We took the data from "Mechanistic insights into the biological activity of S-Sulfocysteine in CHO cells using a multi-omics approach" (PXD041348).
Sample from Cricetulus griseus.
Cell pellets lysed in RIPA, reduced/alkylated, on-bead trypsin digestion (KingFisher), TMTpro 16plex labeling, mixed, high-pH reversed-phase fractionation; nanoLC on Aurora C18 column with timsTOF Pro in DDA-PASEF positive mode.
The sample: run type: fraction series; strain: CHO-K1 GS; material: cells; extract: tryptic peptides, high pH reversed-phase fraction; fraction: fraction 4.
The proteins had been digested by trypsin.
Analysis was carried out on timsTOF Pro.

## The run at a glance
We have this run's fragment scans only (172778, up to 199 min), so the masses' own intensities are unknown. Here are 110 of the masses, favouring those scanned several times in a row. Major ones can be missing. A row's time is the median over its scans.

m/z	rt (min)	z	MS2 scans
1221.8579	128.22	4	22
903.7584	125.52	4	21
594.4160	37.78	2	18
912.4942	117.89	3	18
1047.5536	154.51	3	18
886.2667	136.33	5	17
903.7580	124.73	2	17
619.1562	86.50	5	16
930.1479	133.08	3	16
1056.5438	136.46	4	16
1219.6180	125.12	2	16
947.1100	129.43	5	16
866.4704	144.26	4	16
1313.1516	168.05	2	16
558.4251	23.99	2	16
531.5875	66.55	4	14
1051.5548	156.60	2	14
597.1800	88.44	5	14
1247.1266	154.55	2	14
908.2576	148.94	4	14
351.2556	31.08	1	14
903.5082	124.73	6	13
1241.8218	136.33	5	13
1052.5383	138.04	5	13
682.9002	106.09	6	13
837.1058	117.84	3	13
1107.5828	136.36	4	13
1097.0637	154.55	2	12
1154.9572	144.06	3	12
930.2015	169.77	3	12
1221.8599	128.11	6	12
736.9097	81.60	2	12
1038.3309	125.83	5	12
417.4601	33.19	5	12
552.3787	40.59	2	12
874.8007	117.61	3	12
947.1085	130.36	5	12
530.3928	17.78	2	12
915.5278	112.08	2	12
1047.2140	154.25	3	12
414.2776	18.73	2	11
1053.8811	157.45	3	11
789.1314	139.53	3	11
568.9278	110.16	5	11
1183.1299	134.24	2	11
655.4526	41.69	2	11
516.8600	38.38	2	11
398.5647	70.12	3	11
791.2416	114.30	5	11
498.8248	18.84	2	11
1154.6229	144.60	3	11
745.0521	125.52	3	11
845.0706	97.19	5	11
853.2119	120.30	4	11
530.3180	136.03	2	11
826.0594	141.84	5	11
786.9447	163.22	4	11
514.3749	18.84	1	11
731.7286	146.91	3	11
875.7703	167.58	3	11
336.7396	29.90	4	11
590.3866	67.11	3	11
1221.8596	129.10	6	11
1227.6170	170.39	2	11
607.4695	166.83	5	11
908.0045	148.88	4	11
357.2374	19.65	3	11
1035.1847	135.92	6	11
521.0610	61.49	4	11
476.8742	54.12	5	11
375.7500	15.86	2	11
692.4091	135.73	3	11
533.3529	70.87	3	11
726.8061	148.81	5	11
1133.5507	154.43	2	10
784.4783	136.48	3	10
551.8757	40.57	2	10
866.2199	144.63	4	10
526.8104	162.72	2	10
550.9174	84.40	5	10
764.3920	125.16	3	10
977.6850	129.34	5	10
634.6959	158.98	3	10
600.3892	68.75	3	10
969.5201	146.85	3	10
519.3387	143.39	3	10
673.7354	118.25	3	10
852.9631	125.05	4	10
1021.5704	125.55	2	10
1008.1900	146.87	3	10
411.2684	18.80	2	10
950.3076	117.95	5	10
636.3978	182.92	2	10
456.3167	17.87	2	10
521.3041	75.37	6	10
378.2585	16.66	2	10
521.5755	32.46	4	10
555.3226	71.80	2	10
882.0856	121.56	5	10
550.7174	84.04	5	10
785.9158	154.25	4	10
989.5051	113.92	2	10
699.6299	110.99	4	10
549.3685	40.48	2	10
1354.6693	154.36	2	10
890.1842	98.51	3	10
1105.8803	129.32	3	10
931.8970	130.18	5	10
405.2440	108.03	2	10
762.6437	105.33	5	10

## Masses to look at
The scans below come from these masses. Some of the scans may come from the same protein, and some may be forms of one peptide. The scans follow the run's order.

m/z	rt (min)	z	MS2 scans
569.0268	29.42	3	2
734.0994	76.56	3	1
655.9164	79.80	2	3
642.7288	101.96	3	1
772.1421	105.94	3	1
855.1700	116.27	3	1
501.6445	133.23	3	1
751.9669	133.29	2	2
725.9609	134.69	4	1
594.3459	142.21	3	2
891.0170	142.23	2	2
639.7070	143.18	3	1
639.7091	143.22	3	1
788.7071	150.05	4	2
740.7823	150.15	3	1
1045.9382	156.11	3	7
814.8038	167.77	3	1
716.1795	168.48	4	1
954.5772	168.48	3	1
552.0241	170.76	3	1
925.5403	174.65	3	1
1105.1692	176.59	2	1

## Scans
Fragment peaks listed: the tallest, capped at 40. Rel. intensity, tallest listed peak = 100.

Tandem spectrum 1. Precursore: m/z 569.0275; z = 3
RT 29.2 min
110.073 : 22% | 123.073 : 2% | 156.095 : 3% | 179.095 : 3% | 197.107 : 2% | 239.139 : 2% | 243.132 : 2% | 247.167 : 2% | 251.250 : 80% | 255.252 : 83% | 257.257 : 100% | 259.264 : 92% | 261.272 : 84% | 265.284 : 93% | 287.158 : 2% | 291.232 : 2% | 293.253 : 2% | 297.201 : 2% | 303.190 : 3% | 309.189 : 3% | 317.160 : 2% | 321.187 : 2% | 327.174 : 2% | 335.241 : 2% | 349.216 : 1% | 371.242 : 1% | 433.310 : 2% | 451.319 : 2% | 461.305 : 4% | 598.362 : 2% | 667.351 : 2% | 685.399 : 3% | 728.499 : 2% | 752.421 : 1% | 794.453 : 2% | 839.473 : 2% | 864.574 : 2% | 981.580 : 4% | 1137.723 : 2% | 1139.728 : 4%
Interpreted peaks:
451.319,y1+
461.305,b2+
598.362,b3+
685.399,b4+
433.310,a2+
110.073,Imm-H
Potential peptides:
1) (tmtpro)-GVHSHK(tmtpro)K(tmtpro) | highly likely
Source protein: Large ribosomal subunit protein uL23 (I79_022895, G3IGI0)

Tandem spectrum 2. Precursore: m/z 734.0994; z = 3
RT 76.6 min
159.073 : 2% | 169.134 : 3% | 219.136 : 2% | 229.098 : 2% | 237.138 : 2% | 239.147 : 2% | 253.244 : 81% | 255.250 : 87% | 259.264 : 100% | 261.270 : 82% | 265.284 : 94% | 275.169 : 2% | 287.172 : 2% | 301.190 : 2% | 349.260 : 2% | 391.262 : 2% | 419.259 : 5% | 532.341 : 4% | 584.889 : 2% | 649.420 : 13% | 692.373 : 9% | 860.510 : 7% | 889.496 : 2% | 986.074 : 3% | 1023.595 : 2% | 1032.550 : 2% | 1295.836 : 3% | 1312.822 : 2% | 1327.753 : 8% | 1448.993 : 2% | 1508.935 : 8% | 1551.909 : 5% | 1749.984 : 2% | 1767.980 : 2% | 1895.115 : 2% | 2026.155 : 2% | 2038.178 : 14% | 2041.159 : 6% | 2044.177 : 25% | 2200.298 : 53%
Interpreted peaks:
649.420,y3+
584.889,y5++
1312.822,y7+
1508.935,y9+
419.259,b1+
532.341,b2+
692.373,b3+
1032.550,b7+
1551.909,b9+
1749.984,b11+
391.262,a1+
2200.298,parent+
Potential peptides:
1) (tmtpro)-NLC(cam)PVGSSK(tmtpro)PTK(tmtpro) | highly likely
Source protein: Protein strawberry notch homolog 1 (Sbno1, A0A8C2MLK1)

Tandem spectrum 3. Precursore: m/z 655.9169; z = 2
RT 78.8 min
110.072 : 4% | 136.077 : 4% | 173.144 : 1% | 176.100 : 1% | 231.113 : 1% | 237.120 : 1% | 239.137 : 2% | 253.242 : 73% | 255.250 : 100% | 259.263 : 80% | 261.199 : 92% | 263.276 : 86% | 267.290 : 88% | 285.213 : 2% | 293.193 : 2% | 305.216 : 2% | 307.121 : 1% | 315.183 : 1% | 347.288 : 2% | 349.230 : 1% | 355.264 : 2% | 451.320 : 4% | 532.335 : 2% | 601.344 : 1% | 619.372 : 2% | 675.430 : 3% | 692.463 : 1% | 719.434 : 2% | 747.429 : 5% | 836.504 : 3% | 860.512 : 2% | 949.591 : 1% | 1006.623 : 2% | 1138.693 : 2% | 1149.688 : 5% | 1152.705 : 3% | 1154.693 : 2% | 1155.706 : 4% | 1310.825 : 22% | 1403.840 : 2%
Interpreted peaks:
451.320,y1+
692.463,y3+
836.504,y5+
949.591,y6+
532.335,b3+
619.372,b4+
747.429,b5+
860.512,b6+
675.430,y3-NH3+
719.434,a5+
1310.825,parent+
Potential peptides:
1) (tmtpro)-GLGSQLK(tmtpro) | highly likely
Source protein: Proteasome maturation protein (Pomp, G3GWH3)

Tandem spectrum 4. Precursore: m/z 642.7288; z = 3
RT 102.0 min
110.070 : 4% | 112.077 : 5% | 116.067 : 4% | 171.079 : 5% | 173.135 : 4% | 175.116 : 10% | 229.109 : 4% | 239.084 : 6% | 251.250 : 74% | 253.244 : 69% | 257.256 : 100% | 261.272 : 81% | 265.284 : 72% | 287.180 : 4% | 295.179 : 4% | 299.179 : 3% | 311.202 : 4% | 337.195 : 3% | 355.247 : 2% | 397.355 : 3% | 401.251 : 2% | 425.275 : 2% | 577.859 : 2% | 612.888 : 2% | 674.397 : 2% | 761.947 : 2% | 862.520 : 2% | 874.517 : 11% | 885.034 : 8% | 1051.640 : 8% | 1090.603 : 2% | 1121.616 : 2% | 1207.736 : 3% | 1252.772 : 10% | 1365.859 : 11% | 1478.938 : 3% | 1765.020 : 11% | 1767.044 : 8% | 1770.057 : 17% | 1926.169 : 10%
Interpreted peaks:
175.116,y1+
674.397,y5+
874.517,y7+
1090.603,y9+
761.947,y10++
1252.772,b6+
1365.859,b7+
1478.938,b8+
1926.169,parent+
Potential peptides:
1) (tmtpro)-VK(tmtpro)TDTVIILC(cam)R | highly likely
Source protein: Calcyclin-binding protein (Cacybp, A0A8C2MRA1)

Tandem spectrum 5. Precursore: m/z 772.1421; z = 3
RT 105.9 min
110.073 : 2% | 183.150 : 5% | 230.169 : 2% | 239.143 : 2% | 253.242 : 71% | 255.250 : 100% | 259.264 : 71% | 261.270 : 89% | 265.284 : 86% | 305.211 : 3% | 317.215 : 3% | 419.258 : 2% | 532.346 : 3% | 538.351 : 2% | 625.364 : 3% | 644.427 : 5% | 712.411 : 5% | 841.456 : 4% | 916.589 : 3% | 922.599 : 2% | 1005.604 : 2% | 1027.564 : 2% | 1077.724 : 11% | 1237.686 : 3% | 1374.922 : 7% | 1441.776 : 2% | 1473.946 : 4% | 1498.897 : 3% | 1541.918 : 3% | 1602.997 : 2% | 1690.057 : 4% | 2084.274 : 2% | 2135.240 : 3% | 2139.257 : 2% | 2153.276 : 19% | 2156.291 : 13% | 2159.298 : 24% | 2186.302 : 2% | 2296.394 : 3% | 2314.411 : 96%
Interpreted peaks:
538.351,y2+
712.411,y4+
841.456,y5+
1027.564,y7+
1237.686,y9+
419.258,b1+
532.346,b2+
1077.724,b4+
644.427,b6++
1374.922,b7+
1473.946,b8+
1602.997,b9+
1690.057,b10+
2314.411,parent+
305.211,tag ion
Potential peptides:
1) (tmtpro)-NLLK(tmtpro)PISVESSSK(tmtpro) | highly likely
Source protein: Calcyclin-binding protein (Cacybp, A0A8C2MRA1)

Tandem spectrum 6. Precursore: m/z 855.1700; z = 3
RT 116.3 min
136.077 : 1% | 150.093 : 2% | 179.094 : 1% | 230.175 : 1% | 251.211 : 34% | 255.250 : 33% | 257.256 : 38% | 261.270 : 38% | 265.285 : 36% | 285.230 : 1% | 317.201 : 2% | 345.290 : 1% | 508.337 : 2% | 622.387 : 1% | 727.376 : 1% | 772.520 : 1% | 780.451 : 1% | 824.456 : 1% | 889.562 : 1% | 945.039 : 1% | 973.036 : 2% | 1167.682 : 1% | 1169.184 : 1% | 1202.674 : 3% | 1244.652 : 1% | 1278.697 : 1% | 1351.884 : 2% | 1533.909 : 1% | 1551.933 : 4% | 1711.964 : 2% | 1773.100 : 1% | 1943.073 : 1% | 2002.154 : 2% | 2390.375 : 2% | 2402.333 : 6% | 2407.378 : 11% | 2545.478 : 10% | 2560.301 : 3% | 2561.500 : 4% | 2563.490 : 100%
Interpreted peaks:
508.337,y2+
780.451,y8++
945.039,y11++
2002.154,y12+
889.562,b6+
1551.933,b9+
1943.073,b12+
1533.909,b9-H2O+
2563.490,parent+
136.077,Imm-Y
Potential peptides:
1) (tmtpro)-SGILTLDK(tmtpro)DYNNIGK(tmtpro) | highly likely
Source protein: Protein strawberry notch homolog 1 (Sbno1, A0A8C2MLK1)

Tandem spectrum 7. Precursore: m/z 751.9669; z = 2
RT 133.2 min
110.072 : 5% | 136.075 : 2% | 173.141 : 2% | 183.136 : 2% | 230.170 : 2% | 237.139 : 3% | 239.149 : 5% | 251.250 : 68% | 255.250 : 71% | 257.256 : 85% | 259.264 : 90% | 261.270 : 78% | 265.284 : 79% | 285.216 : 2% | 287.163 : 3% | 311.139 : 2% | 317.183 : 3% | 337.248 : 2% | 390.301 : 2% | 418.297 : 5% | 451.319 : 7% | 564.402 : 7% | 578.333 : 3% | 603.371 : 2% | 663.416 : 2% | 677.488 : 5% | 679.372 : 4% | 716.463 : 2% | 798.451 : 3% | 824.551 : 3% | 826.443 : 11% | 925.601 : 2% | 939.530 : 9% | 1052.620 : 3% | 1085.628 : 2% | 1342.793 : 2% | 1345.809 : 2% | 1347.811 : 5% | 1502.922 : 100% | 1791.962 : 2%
Interpreted peaks:
451.319,y1+
564.402,y2+
677.488,y3+
824.551,y4+
925.601,y5+
1085.628,y6+
418.297,b1+
578.333,b2+
679.372,b3+
826.443,b4+
939.530,b5+
1052.620,b6+
390.301,a1+
798.451,a4+
1502.922,parent+
Potential peptides:
1) (tmtpro)-LC(cam)TFILK(tmtpro) | highly likely
Source protein: Eukaryotic translation initiation factor 5 (Eif5, A0A3L7HLB9)

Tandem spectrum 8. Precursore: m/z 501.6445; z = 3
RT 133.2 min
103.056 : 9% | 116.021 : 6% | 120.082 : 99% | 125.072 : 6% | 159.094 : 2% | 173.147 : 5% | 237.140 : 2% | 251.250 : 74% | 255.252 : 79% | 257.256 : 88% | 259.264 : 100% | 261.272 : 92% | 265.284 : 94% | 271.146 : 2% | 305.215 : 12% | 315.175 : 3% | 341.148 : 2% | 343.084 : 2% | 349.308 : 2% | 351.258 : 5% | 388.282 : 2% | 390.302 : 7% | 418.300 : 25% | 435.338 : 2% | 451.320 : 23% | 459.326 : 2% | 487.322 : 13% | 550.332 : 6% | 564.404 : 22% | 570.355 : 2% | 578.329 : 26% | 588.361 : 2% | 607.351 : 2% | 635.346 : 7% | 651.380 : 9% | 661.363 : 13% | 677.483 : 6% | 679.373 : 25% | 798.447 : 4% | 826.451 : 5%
The same neutral mass as scan 7, at another charge and at about the same time. Recurring here: that scan's b1+, b2+, b3+, b4+, y1+, y2+ and y3+.
Interpreted peaks:
451.320,y1+
564.404,y2+
677.483,y3+
418.300,b1+
578.329,b2+
679.373,b3+
826.451,b4+
661.363,b3-H2O+
390.302,a1+
550.332,a2+
651.380,a3+
798.447,a4+
120.082,Imm-F
305.215,tag ion
Potential peptides:
1) (tmtpro)-LC(cam)TFILK(tmtpro) | almost certain
Source protein: Eukaryotic translation initiation factor 5 (Eif5, A0A3L7HLB9)

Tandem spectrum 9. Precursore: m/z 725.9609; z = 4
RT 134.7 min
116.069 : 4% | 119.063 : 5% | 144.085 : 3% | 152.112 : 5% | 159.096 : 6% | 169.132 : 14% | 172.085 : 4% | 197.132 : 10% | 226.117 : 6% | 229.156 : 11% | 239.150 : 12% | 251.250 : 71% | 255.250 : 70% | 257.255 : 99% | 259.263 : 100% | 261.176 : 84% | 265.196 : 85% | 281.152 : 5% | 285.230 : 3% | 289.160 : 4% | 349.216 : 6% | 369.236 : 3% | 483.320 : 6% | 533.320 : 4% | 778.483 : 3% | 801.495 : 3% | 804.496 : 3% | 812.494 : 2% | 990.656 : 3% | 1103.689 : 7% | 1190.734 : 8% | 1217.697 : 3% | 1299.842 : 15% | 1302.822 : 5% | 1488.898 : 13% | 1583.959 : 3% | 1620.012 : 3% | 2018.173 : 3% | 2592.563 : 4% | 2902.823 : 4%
Interpreted peaks:
778.483,y4+
1299.842,y9+
533.320,b2+
483.320,b3++
1190.734,b5+
1488.898,b8+
801.495,b9++
1583.959,b9-H2O+
Potential peptides:
1) (tmtpro)-LDK(tmtpro)PQLQGIPVLVLGNK(tmtpro)R | highly likely
Source protein: ADP-ribosylation factor-like 8A (Arl8a, A0A8C2MPJ0)

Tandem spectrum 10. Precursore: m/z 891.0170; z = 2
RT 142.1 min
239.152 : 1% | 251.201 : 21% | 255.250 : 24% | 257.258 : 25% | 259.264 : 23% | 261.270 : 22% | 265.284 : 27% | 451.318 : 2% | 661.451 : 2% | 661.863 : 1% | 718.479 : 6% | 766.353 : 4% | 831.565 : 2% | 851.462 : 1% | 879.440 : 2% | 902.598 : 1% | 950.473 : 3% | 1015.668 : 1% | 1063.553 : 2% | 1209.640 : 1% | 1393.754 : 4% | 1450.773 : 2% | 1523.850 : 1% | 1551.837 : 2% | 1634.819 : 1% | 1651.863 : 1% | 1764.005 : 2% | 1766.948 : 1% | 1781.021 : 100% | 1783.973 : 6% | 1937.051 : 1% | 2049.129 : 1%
Interpreted peaks:
451.318,y1+
661.451,y3+
718.479,y4+
831.565,y5+
902.598,y6+
1015.668,y7+
766.353,b3+
879.440,b4+
950.473,b5+
1063.553,b6+
1781.021,parent+
Potential peptides:
1) (tmtpro)-C(cam)WDIALGPLK(tmtpro) | highly likely
Source protein: ER membrane protein complex subunit 4 (Emc4, G3HIG8)

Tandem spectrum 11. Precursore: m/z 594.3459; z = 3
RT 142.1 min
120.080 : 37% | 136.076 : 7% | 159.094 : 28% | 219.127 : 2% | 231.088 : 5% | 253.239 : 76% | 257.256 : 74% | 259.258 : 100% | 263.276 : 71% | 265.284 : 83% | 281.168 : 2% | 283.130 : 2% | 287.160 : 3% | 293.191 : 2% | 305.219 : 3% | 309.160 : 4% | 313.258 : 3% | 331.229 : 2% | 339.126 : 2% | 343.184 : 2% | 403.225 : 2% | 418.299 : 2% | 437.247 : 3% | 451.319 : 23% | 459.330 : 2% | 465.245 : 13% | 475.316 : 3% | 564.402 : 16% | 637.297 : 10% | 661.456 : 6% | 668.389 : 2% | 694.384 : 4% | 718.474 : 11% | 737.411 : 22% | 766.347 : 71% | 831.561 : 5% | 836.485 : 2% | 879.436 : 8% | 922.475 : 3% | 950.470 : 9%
The same neutral mass as scan 10, in a different charge state and at about the same time. Shared peaks include that scan's b3+, b4+, b5+, y1+, y3+, y4+ and y5+.
Interpreted peaks:
451.319,y1+
564.402,y2+
661.456,y3+
331.229,y3++
718.474,y4+
831.561,y5+
465.245,b1+
766.347,b3+
879.436,b4+
950.470,b5+
437.247,a1+
922.475,a5+
159.094,Imm-W
Potential peptides:
1) (tmtpro)-C(cam)WDIALGPLK(tmtpro) | almost certain
Source protein: ER membrane protein complex subunit 4 (Emc4, G3HIG8)

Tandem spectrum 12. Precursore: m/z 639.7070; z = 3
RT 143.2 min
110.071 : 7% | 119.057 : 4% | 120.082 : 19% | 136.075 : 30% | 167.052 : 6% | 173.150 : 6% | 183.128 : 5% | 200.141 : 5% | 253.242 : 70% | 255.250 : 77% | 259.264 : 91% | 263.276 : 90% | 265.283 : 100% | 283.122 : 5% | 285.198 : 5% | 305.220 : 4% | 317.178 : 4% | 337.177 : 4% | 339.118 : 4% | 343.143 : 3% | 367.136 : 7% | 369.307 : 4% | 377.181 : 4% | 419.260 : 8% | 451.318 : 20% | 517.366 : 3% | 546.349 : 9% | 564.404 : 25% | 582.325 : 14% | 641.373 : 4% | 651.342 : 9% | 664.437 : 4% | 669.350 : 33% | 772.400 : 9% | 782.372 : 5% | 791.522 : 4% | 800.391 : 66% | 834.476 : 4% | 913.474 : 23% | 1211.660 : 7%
Interpreted peaks:
451.318,y1+
564.404,y2+
791.522,y4+
419.260,b1+
582.325,b2+
669.350,b3+
800.391,b4+
913.474,b5+
651.342,b3-H2O+
782.372,b4-H2O+
772.400,a4+
136.075,Imm-Y
Potential peptides:
1) (tmtpro)-NYSMIVNNLLK(tmtpro) | almost certain
Source protein: Calcyclin-binding protein (Cacybp, A0A8C2MRA1)

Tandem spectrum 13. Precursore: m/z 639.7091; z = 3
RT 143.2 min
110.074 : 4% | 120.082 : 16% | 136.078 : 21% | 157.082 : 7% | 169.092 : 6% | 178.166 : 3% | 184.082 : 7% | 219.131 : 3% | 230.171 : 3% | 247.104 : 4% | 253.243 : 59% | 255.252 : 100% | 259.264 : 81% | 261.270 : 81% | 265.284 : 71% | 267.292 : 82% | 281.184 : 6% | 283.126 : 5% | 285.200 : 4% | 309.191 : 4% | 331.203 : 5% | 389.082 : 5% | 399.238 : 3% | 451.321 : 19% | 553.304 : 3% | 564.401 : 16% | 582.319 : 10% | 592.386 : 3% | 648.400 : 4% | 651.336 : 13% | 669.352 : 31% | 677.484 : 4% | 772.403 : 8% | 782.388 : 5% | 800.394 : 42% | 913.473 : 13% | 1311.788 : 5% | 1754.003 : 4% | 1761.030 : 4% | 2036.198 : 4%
The same precursor as scan 12 and at about the same time. The peaks in common include scan 12's b2+, b3+, b4+, b5+, y1+ and y2+.
Interpreted peaks:
451.321,y1+
564.401,y2+
677.484,y3+
582.319,b2+
669.352,b3+
800.394,b4+
913.473,b5+
651.336,b3-H2O+
782.388,b4-H2O+
136.078,Imm-Y
Potential peptides:
1) (tmtpro)-NYSMIVNNLLK(tmtpro) | almost certain
Source protein: Calcyclin-binding protein (Cacybp, A0A8C2MRA1)

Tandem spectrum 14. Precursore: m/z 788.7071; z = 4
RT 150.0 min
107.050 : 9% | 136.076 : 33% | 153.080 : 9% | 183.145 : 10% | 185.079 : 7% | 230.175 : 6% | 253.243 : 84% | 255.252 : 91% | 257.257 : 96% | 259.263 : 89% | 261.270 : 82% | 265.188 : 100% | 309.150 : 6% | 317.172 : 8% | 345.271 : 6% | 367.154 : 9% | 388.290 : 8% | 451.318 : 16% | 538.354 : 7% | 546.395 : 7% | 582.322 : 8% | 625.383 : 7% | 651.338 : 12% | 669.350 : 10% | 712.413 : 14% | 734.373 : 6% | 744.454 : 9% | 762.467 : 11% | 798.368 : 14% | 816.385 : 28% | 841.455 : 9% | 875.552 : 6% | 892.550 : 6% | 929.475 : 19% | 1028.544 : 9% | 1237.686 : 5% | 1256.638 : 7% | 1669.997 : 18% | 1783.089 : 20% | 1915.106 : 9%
Against scan 5, this peptide measures about 837.39 Da heavier. The peaks in common include that scan's y2+, y4+, y5+ and y9+. Moved by the same mass: that scan's b1+ to 1256.638 (b8+ here), b4+ to 1915.106 (b11+ here).
Interpreted peaks:
451.318,y1+
538.354,y2+
625.383,y3+
712.413,y4+
841.455,y5+
1237.686,y9+
1669.997,y10+
1783.089,y11+
582.322,b2+
669.350,b3+
816.385,b4+
929.475,b5+
1028.544,b6+
1256.638,b8+
1915.106,b11+
651.338,b3-H2O+
798.368,b4-H2O+
136.076,Imm-Y
Potential peptides:
1) (tmtpro)-NYSM(ox)IVNNLLK(tmtpro)PISVESSSK(tmtpro) | highly likely
Source protein: Calcyclin-binding protein (Cacybp, A0A8C2MRA1)

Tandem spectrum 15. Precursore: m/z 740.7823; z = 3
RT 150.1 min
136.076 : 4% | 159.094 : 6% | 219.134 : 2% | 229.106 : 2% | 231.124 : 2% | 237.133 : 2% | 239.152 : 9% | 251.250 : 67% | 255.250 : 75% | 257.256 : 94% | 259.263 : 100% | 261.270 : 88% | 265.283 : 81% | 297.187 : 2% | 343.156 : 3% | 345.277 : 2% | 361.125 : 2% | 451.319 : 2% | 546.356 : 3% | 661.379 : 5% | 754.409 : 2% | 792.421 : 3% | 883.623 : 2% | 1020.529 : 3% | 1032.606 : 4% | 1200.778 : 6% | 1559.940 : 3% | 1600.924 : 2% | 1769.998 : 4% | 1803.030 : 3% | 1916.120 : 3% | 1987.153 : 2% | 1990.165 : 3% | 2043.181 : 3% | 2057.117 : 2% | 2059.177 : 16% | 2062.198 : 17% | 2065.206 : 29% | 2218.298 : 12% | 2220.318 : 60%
Interpreted peaks:
451.319,y1+
883.623,y2+
1200.778,y5+
1559.940,y8+
1803.030,y10+
546.356,b2+
661.379,b3+
792.421,b4+
1020.529,b6+
1769.998,b10+
2220.318,parent+
Potential peptides:
1) (tmtpro)-LQDMLDGFIK(tmtpro)K(tmtpro) | highly likely
Source protein: Eukaryotic translation initiation factor 5 (Eif5, A0A3L7HLB9)

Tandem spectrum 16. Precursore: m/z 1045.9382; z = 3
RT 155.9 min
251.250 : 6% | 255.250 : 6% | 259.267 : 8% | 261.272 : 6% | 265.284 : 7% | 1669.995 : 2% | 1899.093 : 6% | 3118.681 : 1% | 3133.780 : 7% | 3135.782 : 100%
Interpreted peaks:
1669.995,y10+
1899.093,b11+
3135.782,parent+
Potential peptides:
1) (tmtpro)-NYSMIVNNLLK(tmtpro)PISVESSSK(tmtpro) | about even
Source protein: Calcyclin-binding protein (Cacybp, A0A8C2MRA1), if the peptide is right

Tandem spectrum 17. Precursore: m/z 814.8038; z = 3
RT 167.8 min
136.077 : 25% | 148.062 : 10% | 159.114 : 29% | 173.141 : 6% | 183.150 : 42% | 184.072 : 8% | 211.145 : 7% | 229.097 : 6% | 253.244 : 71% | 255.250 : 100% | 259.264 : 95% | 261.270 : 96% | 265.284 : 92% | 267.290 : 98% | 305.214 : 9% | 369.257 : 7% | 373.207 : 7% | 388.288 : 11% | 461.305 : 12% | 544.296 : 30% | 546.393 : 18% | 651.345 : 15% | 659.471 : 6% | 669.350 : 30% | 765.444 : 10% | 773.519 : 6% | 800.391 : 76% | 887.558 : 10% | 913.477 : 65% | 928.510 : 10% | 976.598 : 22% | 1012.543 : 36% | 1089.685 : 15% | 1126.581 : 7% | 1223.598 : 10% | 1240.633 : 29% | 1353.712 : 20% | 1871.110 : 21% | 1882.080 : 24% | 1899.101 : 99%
Relative to scan 13, this peptide measures about 525.28 Da heavier. The peaks in common include that scan's b3+, b4+ and b5+. Moved by the same mass: scan 13's y1+ to 976.598 (y6+ here), y2+ to 1089.685 (y7+ here).
Interpreted peaks:
148.062,y1+
544.296,y5+
976.598,y6+
1089.685,y7+
669.350,b3+
800.391,b4+
913.477,b5+
1012.543,b6+
1126.581,b7+
1240.633,b8+
1353.712,b9+
1899.101,b11+
651.345,b3-H2O+
1223.598,b8-NH3+
1882.080,b11-NH3+
1871.110,a11+
773.519,internal-NLLK(tmtpro)
136.077,Imm-Y
305.214,tag ion
Potential peptides:
1) (tmtpro)-NYSMIVNNLLK(tmtpro)PISVE | almost certain
Source protein: Calcyclin-binding protein (Cacybp, A0A8C2MRA1)

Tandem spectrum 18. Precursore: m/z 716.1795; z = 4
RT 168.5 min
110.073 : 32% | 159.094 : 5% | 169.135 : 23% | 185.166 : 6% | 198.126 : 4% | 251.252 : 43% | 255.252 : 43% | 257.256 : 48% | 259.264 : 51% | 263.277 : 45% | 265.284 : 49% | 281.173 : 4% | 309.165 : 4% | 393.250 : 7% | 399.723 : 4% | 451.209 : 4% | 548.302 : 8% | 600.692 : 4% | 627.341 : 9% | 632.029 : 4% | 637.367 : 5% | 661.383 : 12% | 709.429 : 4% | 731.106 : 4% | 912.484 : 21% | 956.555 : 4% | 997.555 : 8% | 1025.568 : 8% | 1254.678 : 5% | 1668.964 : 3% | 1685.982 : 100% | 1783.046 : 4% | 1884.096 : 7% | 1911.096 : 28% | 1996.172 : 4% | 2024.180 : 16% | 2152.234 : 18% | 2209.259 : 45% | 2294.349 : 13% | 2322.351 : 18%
Interpreted peaks:
548.302,b2+
661.383,b3+
399.723,b4++
912.484,b5+
1025.568,b6+
627.341,b8++
1685.982,b9+
1783.046,b10+
1911.096,b11+
2024.180,b12+
2152.234,b13+
2209.259,b14+
2322.351,b15+
1668.964,b9-NH3+
1996.172,a12+
2294.349,a15+
637.367,internal-PQLQGI
110.073,Imm-H
Potential peptides:
1) (tmtpro)-NELHNLLDK(tmtpro)PQLQGIPVLVL | almost certain
Source protein: ADP-ribosylation factor-like 8A (Arl8a, A0A8C2MPJ0)

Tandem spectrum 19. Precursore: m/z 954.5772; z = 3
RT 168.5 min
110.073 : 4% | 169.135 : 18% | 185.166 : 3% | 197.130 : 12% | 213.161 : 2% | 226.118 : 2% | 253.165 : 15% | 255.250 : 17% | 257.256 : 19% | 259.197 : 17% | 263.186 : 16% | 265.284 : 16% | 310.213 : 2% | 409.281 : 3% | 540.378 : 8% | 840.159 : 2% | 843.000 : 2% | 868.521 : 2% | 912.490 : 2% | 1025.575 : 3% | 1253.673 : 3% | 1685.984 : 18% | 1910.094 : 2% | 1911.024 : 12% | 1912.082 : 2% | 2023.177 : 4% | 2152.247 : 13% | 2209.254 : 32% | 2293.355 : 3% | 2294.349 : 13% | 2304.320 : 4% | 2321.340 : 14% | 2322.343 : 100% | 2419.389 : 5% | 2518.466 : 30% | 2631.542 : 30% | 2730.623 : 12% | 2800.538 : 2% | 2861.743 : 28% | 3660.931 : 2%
Same neutral mass as scan 18, at another charge and at about the same time. Recurring here: that scan's b5+, b6+, b9+, b13+, b14+ and b15+.
Interpreted peaks:
540.378,y5+
912.490,b5+
1025.575,b6+
1253.673,b8+
1685.984,b9+
2152.247,b13+
2209.254,b14+
2322.343,b15+
2419.389,b16+
2518.466,b17+
2631.542,b18+
2730.623,b19+
213.161,y2-H2O+
2304.320,b15-H2O+
2294.349,a15+
169.135,internal-PV-CO
197.130,internal-PV
226.118,internal-PQ
310.213,internal-IPV
409.281,internal-PVLV
110.073,Imm-H
Potential peptides:
1) (tmtpro)-NELHNLLDK(tmtpro)PQLQGIPVLVL | almost certain
Source protein: ADP-ribosylation factor-like 8A (Arl8a, A0A8C2MPJ0)

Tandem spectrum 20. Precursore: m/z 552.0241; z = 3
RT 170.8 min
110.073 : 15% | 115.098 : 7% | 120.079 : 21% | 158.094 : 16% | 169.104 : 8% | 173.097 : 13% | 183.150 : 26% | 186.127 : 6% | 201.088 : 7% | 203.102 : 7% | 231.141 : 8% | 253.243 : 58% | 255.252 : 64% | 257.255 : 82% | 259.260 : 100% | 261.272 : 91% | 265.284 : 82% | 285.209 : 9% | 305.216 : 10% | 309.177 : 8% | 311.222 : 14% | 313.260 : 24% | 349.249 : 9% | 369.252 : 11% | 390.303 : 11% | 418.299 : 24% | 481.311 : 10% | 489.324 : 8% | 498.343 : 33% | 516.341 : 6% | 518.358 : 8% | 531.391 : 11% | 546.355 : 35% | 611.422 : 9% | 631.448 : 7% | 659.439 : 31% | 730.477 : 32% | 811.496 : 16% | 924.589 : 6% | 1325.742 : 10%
Interpreted peaks:
498.343,y4+
611.422,y5+
811.496,y7+
924.589,y8+
418.299,b1+
546.355,b2+
659.439,b3+
730.477,b4+
158.094,y1-NH3+
481.311,y4-NH3+
390.303,a1+
518.358,a2+
631.448,a3+
305.216,tag ion
Potential peptides:
1) (tmtpro)-LQLALAEIPLLR | almost certain
Source protein: Putative GTP-binding protein 6 (Gtpbp6, A0A9J7GRM4)

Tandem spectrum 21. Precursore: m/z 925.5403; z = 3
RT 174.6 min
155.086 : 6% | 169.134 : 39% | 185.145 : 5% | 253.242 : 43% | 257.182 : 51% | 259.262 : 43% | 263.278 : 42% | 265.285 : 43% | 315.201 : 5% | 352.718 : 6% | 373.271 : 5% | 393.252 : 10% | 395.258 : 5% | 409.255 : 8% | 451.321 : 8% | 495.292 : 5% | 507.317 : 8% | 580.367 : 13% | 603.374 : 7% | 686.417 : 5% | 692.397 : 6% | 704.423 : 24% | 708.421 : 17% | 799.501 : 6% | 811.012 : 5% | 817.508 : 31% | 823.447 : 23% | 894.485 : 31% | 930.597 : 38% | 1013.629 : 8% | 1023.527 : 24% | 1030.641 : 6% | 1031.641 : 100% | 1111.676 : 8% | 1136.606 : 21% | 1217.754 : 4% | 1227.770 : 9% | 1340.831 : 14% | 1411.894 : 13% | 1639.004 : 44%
Interpreted peaks:
451.321,y1+
580.367,y2+
708.421,y3+
823.447,y4+
894.485,y5+
1023.527,y6+
1136.606,y7+
603.374,b3+
704.423,b4+
817.508,b5+
930.597,b6+
1031.641,b7+
1227.770,b9+
1340.831,b10+
1411.894,b11+
1639.004,b13+
686.417,b4-H2O+
799.501,b5-H2O+
1013.629,b7-H2O+
1111.676,b8-NH3+
495.292,internal-PVLAN
Potential peptides:
1) (tmtpro)-GLQTLLTPVLANILEADQEK(tmtpro) | almost certain
Source protein: Serine/threonine-protein kinase TBK1 (LOC100770091, A0A8C2LUS8)

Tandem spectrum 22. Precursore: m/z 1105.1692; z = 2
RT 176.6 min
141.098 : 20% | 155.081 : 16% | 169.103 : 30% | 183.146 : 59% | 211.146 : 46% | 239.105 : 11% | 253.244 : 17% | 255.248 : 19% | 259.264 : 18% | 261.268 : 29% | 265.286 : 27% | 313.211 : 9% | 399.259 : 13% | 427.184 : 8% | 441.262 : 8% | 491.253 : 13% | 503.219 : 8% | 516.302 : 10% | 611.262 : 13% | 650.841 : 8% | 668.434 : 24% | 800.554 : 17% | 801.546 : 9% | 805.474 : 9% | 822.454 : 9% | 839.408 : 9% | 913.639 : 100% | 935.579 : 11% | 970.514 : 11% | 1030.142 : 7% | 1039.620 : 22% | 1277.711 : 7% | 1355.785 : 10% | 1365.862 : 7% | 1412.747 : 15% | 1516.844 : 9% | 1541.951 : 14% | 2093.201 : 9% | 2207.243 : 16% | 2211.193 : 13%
Interpreted peaks:
668.434,y6+
800.554,b5+
913.639,b6+
1355.785,b10+
441.262,y4-NH3+
Potential peptides:
1) (tmtpro)-IVGLIIPANC(cam)VSPLVNLL | about even
Source protein: Protein strawberry notch homolog 1 (Sbno1, A0A8C2MLK1), if the peptide is right

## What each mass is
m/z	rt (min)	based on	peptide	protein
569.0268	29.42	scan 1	(tmtpro)-GVHSHK(tmtpro)K(tmtpro)	Large ribosomal subunit protein uL23 (G3IGI0)
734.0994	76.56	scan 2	(tmtpro)-NLC(cam)PVGSSK(tmtpro)PTK(tmtpro)	Sbno1
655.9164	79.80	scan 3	(tmtpro)-GLGSQLK(tmtpro)	Pomp
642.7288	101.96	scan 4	(tmtpro)-VK(tmtpro)TDTVIILC(cam)R	Cacybp
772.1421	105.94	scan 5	(tmtpro)-NLLK(tmtpro)PISVESSSK(tmtpro)	Cacybp
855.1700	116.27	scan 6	(tmtpro)-SGILTLDK(tmtpro)DYNNIGK(tmtpro)	Sbno1
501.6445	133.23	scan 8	(tmtpro)-LC(cam)TFILK(tmtpro)	Eif5
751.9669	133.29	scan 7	(tmtpro)-LC(cam)TFILK(tmtpro)	Eif5
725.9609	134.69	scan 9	(tmtpro)-LDK(tmtpro)PQLQGIPVLVLGNK(tmtpro)R	Arl8a
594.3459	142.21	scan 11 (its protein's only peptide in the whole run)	(tmtpro)-C(cam)WDIALGPLK(tmtpro)	Emc4 (rests on one peptide)
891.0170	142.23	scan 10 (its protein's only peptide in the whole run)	(tmtpro)-C(cam)WDIALGPLK(tmtpro)	Emc4 (rests on one peptide)
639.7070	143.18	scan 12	(tmtpro)-NYSMIVNNLLK(tmtpro)	Cacybp
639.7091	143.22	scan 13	(tmtpro)-NYSMIVNNLLK(tmtpro)	Cacybp
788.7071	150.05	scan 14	(tmtpro)-NYSM(ox)IVNNLLK(tmtpro)PISVESSSK(tmtpro)	Cacybp
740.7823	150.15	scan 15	(tmtpro)-LQDMLDGFIK(tmtpro)K(tmtpro)	Eif5
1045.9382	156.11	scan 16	(tmtpro)-NYSMIVNNLLK(tmtpro)PISVESSSK(tmtpro) (uncertain)	Cacybp, if the peptide is right
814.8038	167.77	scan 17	(tmtpro)-NYSMIVNNLLK(tmtpro)PISVE	Cacybp
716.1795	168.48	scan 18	(tmtpro)-NELHNLLDK(tmtpro)PQLQGIPVLVL	Arl8a
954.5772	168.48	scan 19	(tmtpro)-NELHNLLDK(tmtpro)PQLQGIPVLVL	Arl8a
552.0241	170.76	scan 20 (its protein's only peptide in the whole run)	(tmtpro)-LQLALAEIPLLR	Gtpbp6 (rests on one peptide)
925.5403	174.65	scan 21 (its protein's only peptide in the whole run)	(tmtpro)-GLQTLLTPVLANILEADQEK(tmtpro)	Serine/threonine-protein kinase TBK1 (A0A8C2LUS8) (rests on one peptide)
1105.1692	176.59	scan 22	(tmtpro)-IVGLIIPANC(cam)VSPLVNLL (uncertain)	Sbno1, if the peptide is right

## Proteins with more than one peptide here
- Scans 2 and 6: 2 peptides of Protein strawberry notch homolog 1 (Sbno1, A0A8C2MLK1). These scans cover residues 442-453 and 1090-1104 of its 1392 residues. Scan 22 may belong here too.
- Scans 4, 5, 12, 13, 14 and 17: 5 peptides of Calcyclin-binding protein (Cacybp, A0A8C2MRA1). These scans cover residues 125-144 and 146-156 of its 229 residues. Scan 16 may belong here too.
- Scans 7, 8 and 15: 2 peptides of Eukaryotic translation initiation factor 5 (Eif5, A0A3L7HLB9). These scans cover residues 85-95 and 137-143 of its 430 residues.
- Scans 9, 18 and 19: 2 peptides of ADP-ribosylation factor-like 8A (Arl8a, A0A8C2MPJ0). These scans cover residues 109-132 of its 186 residues.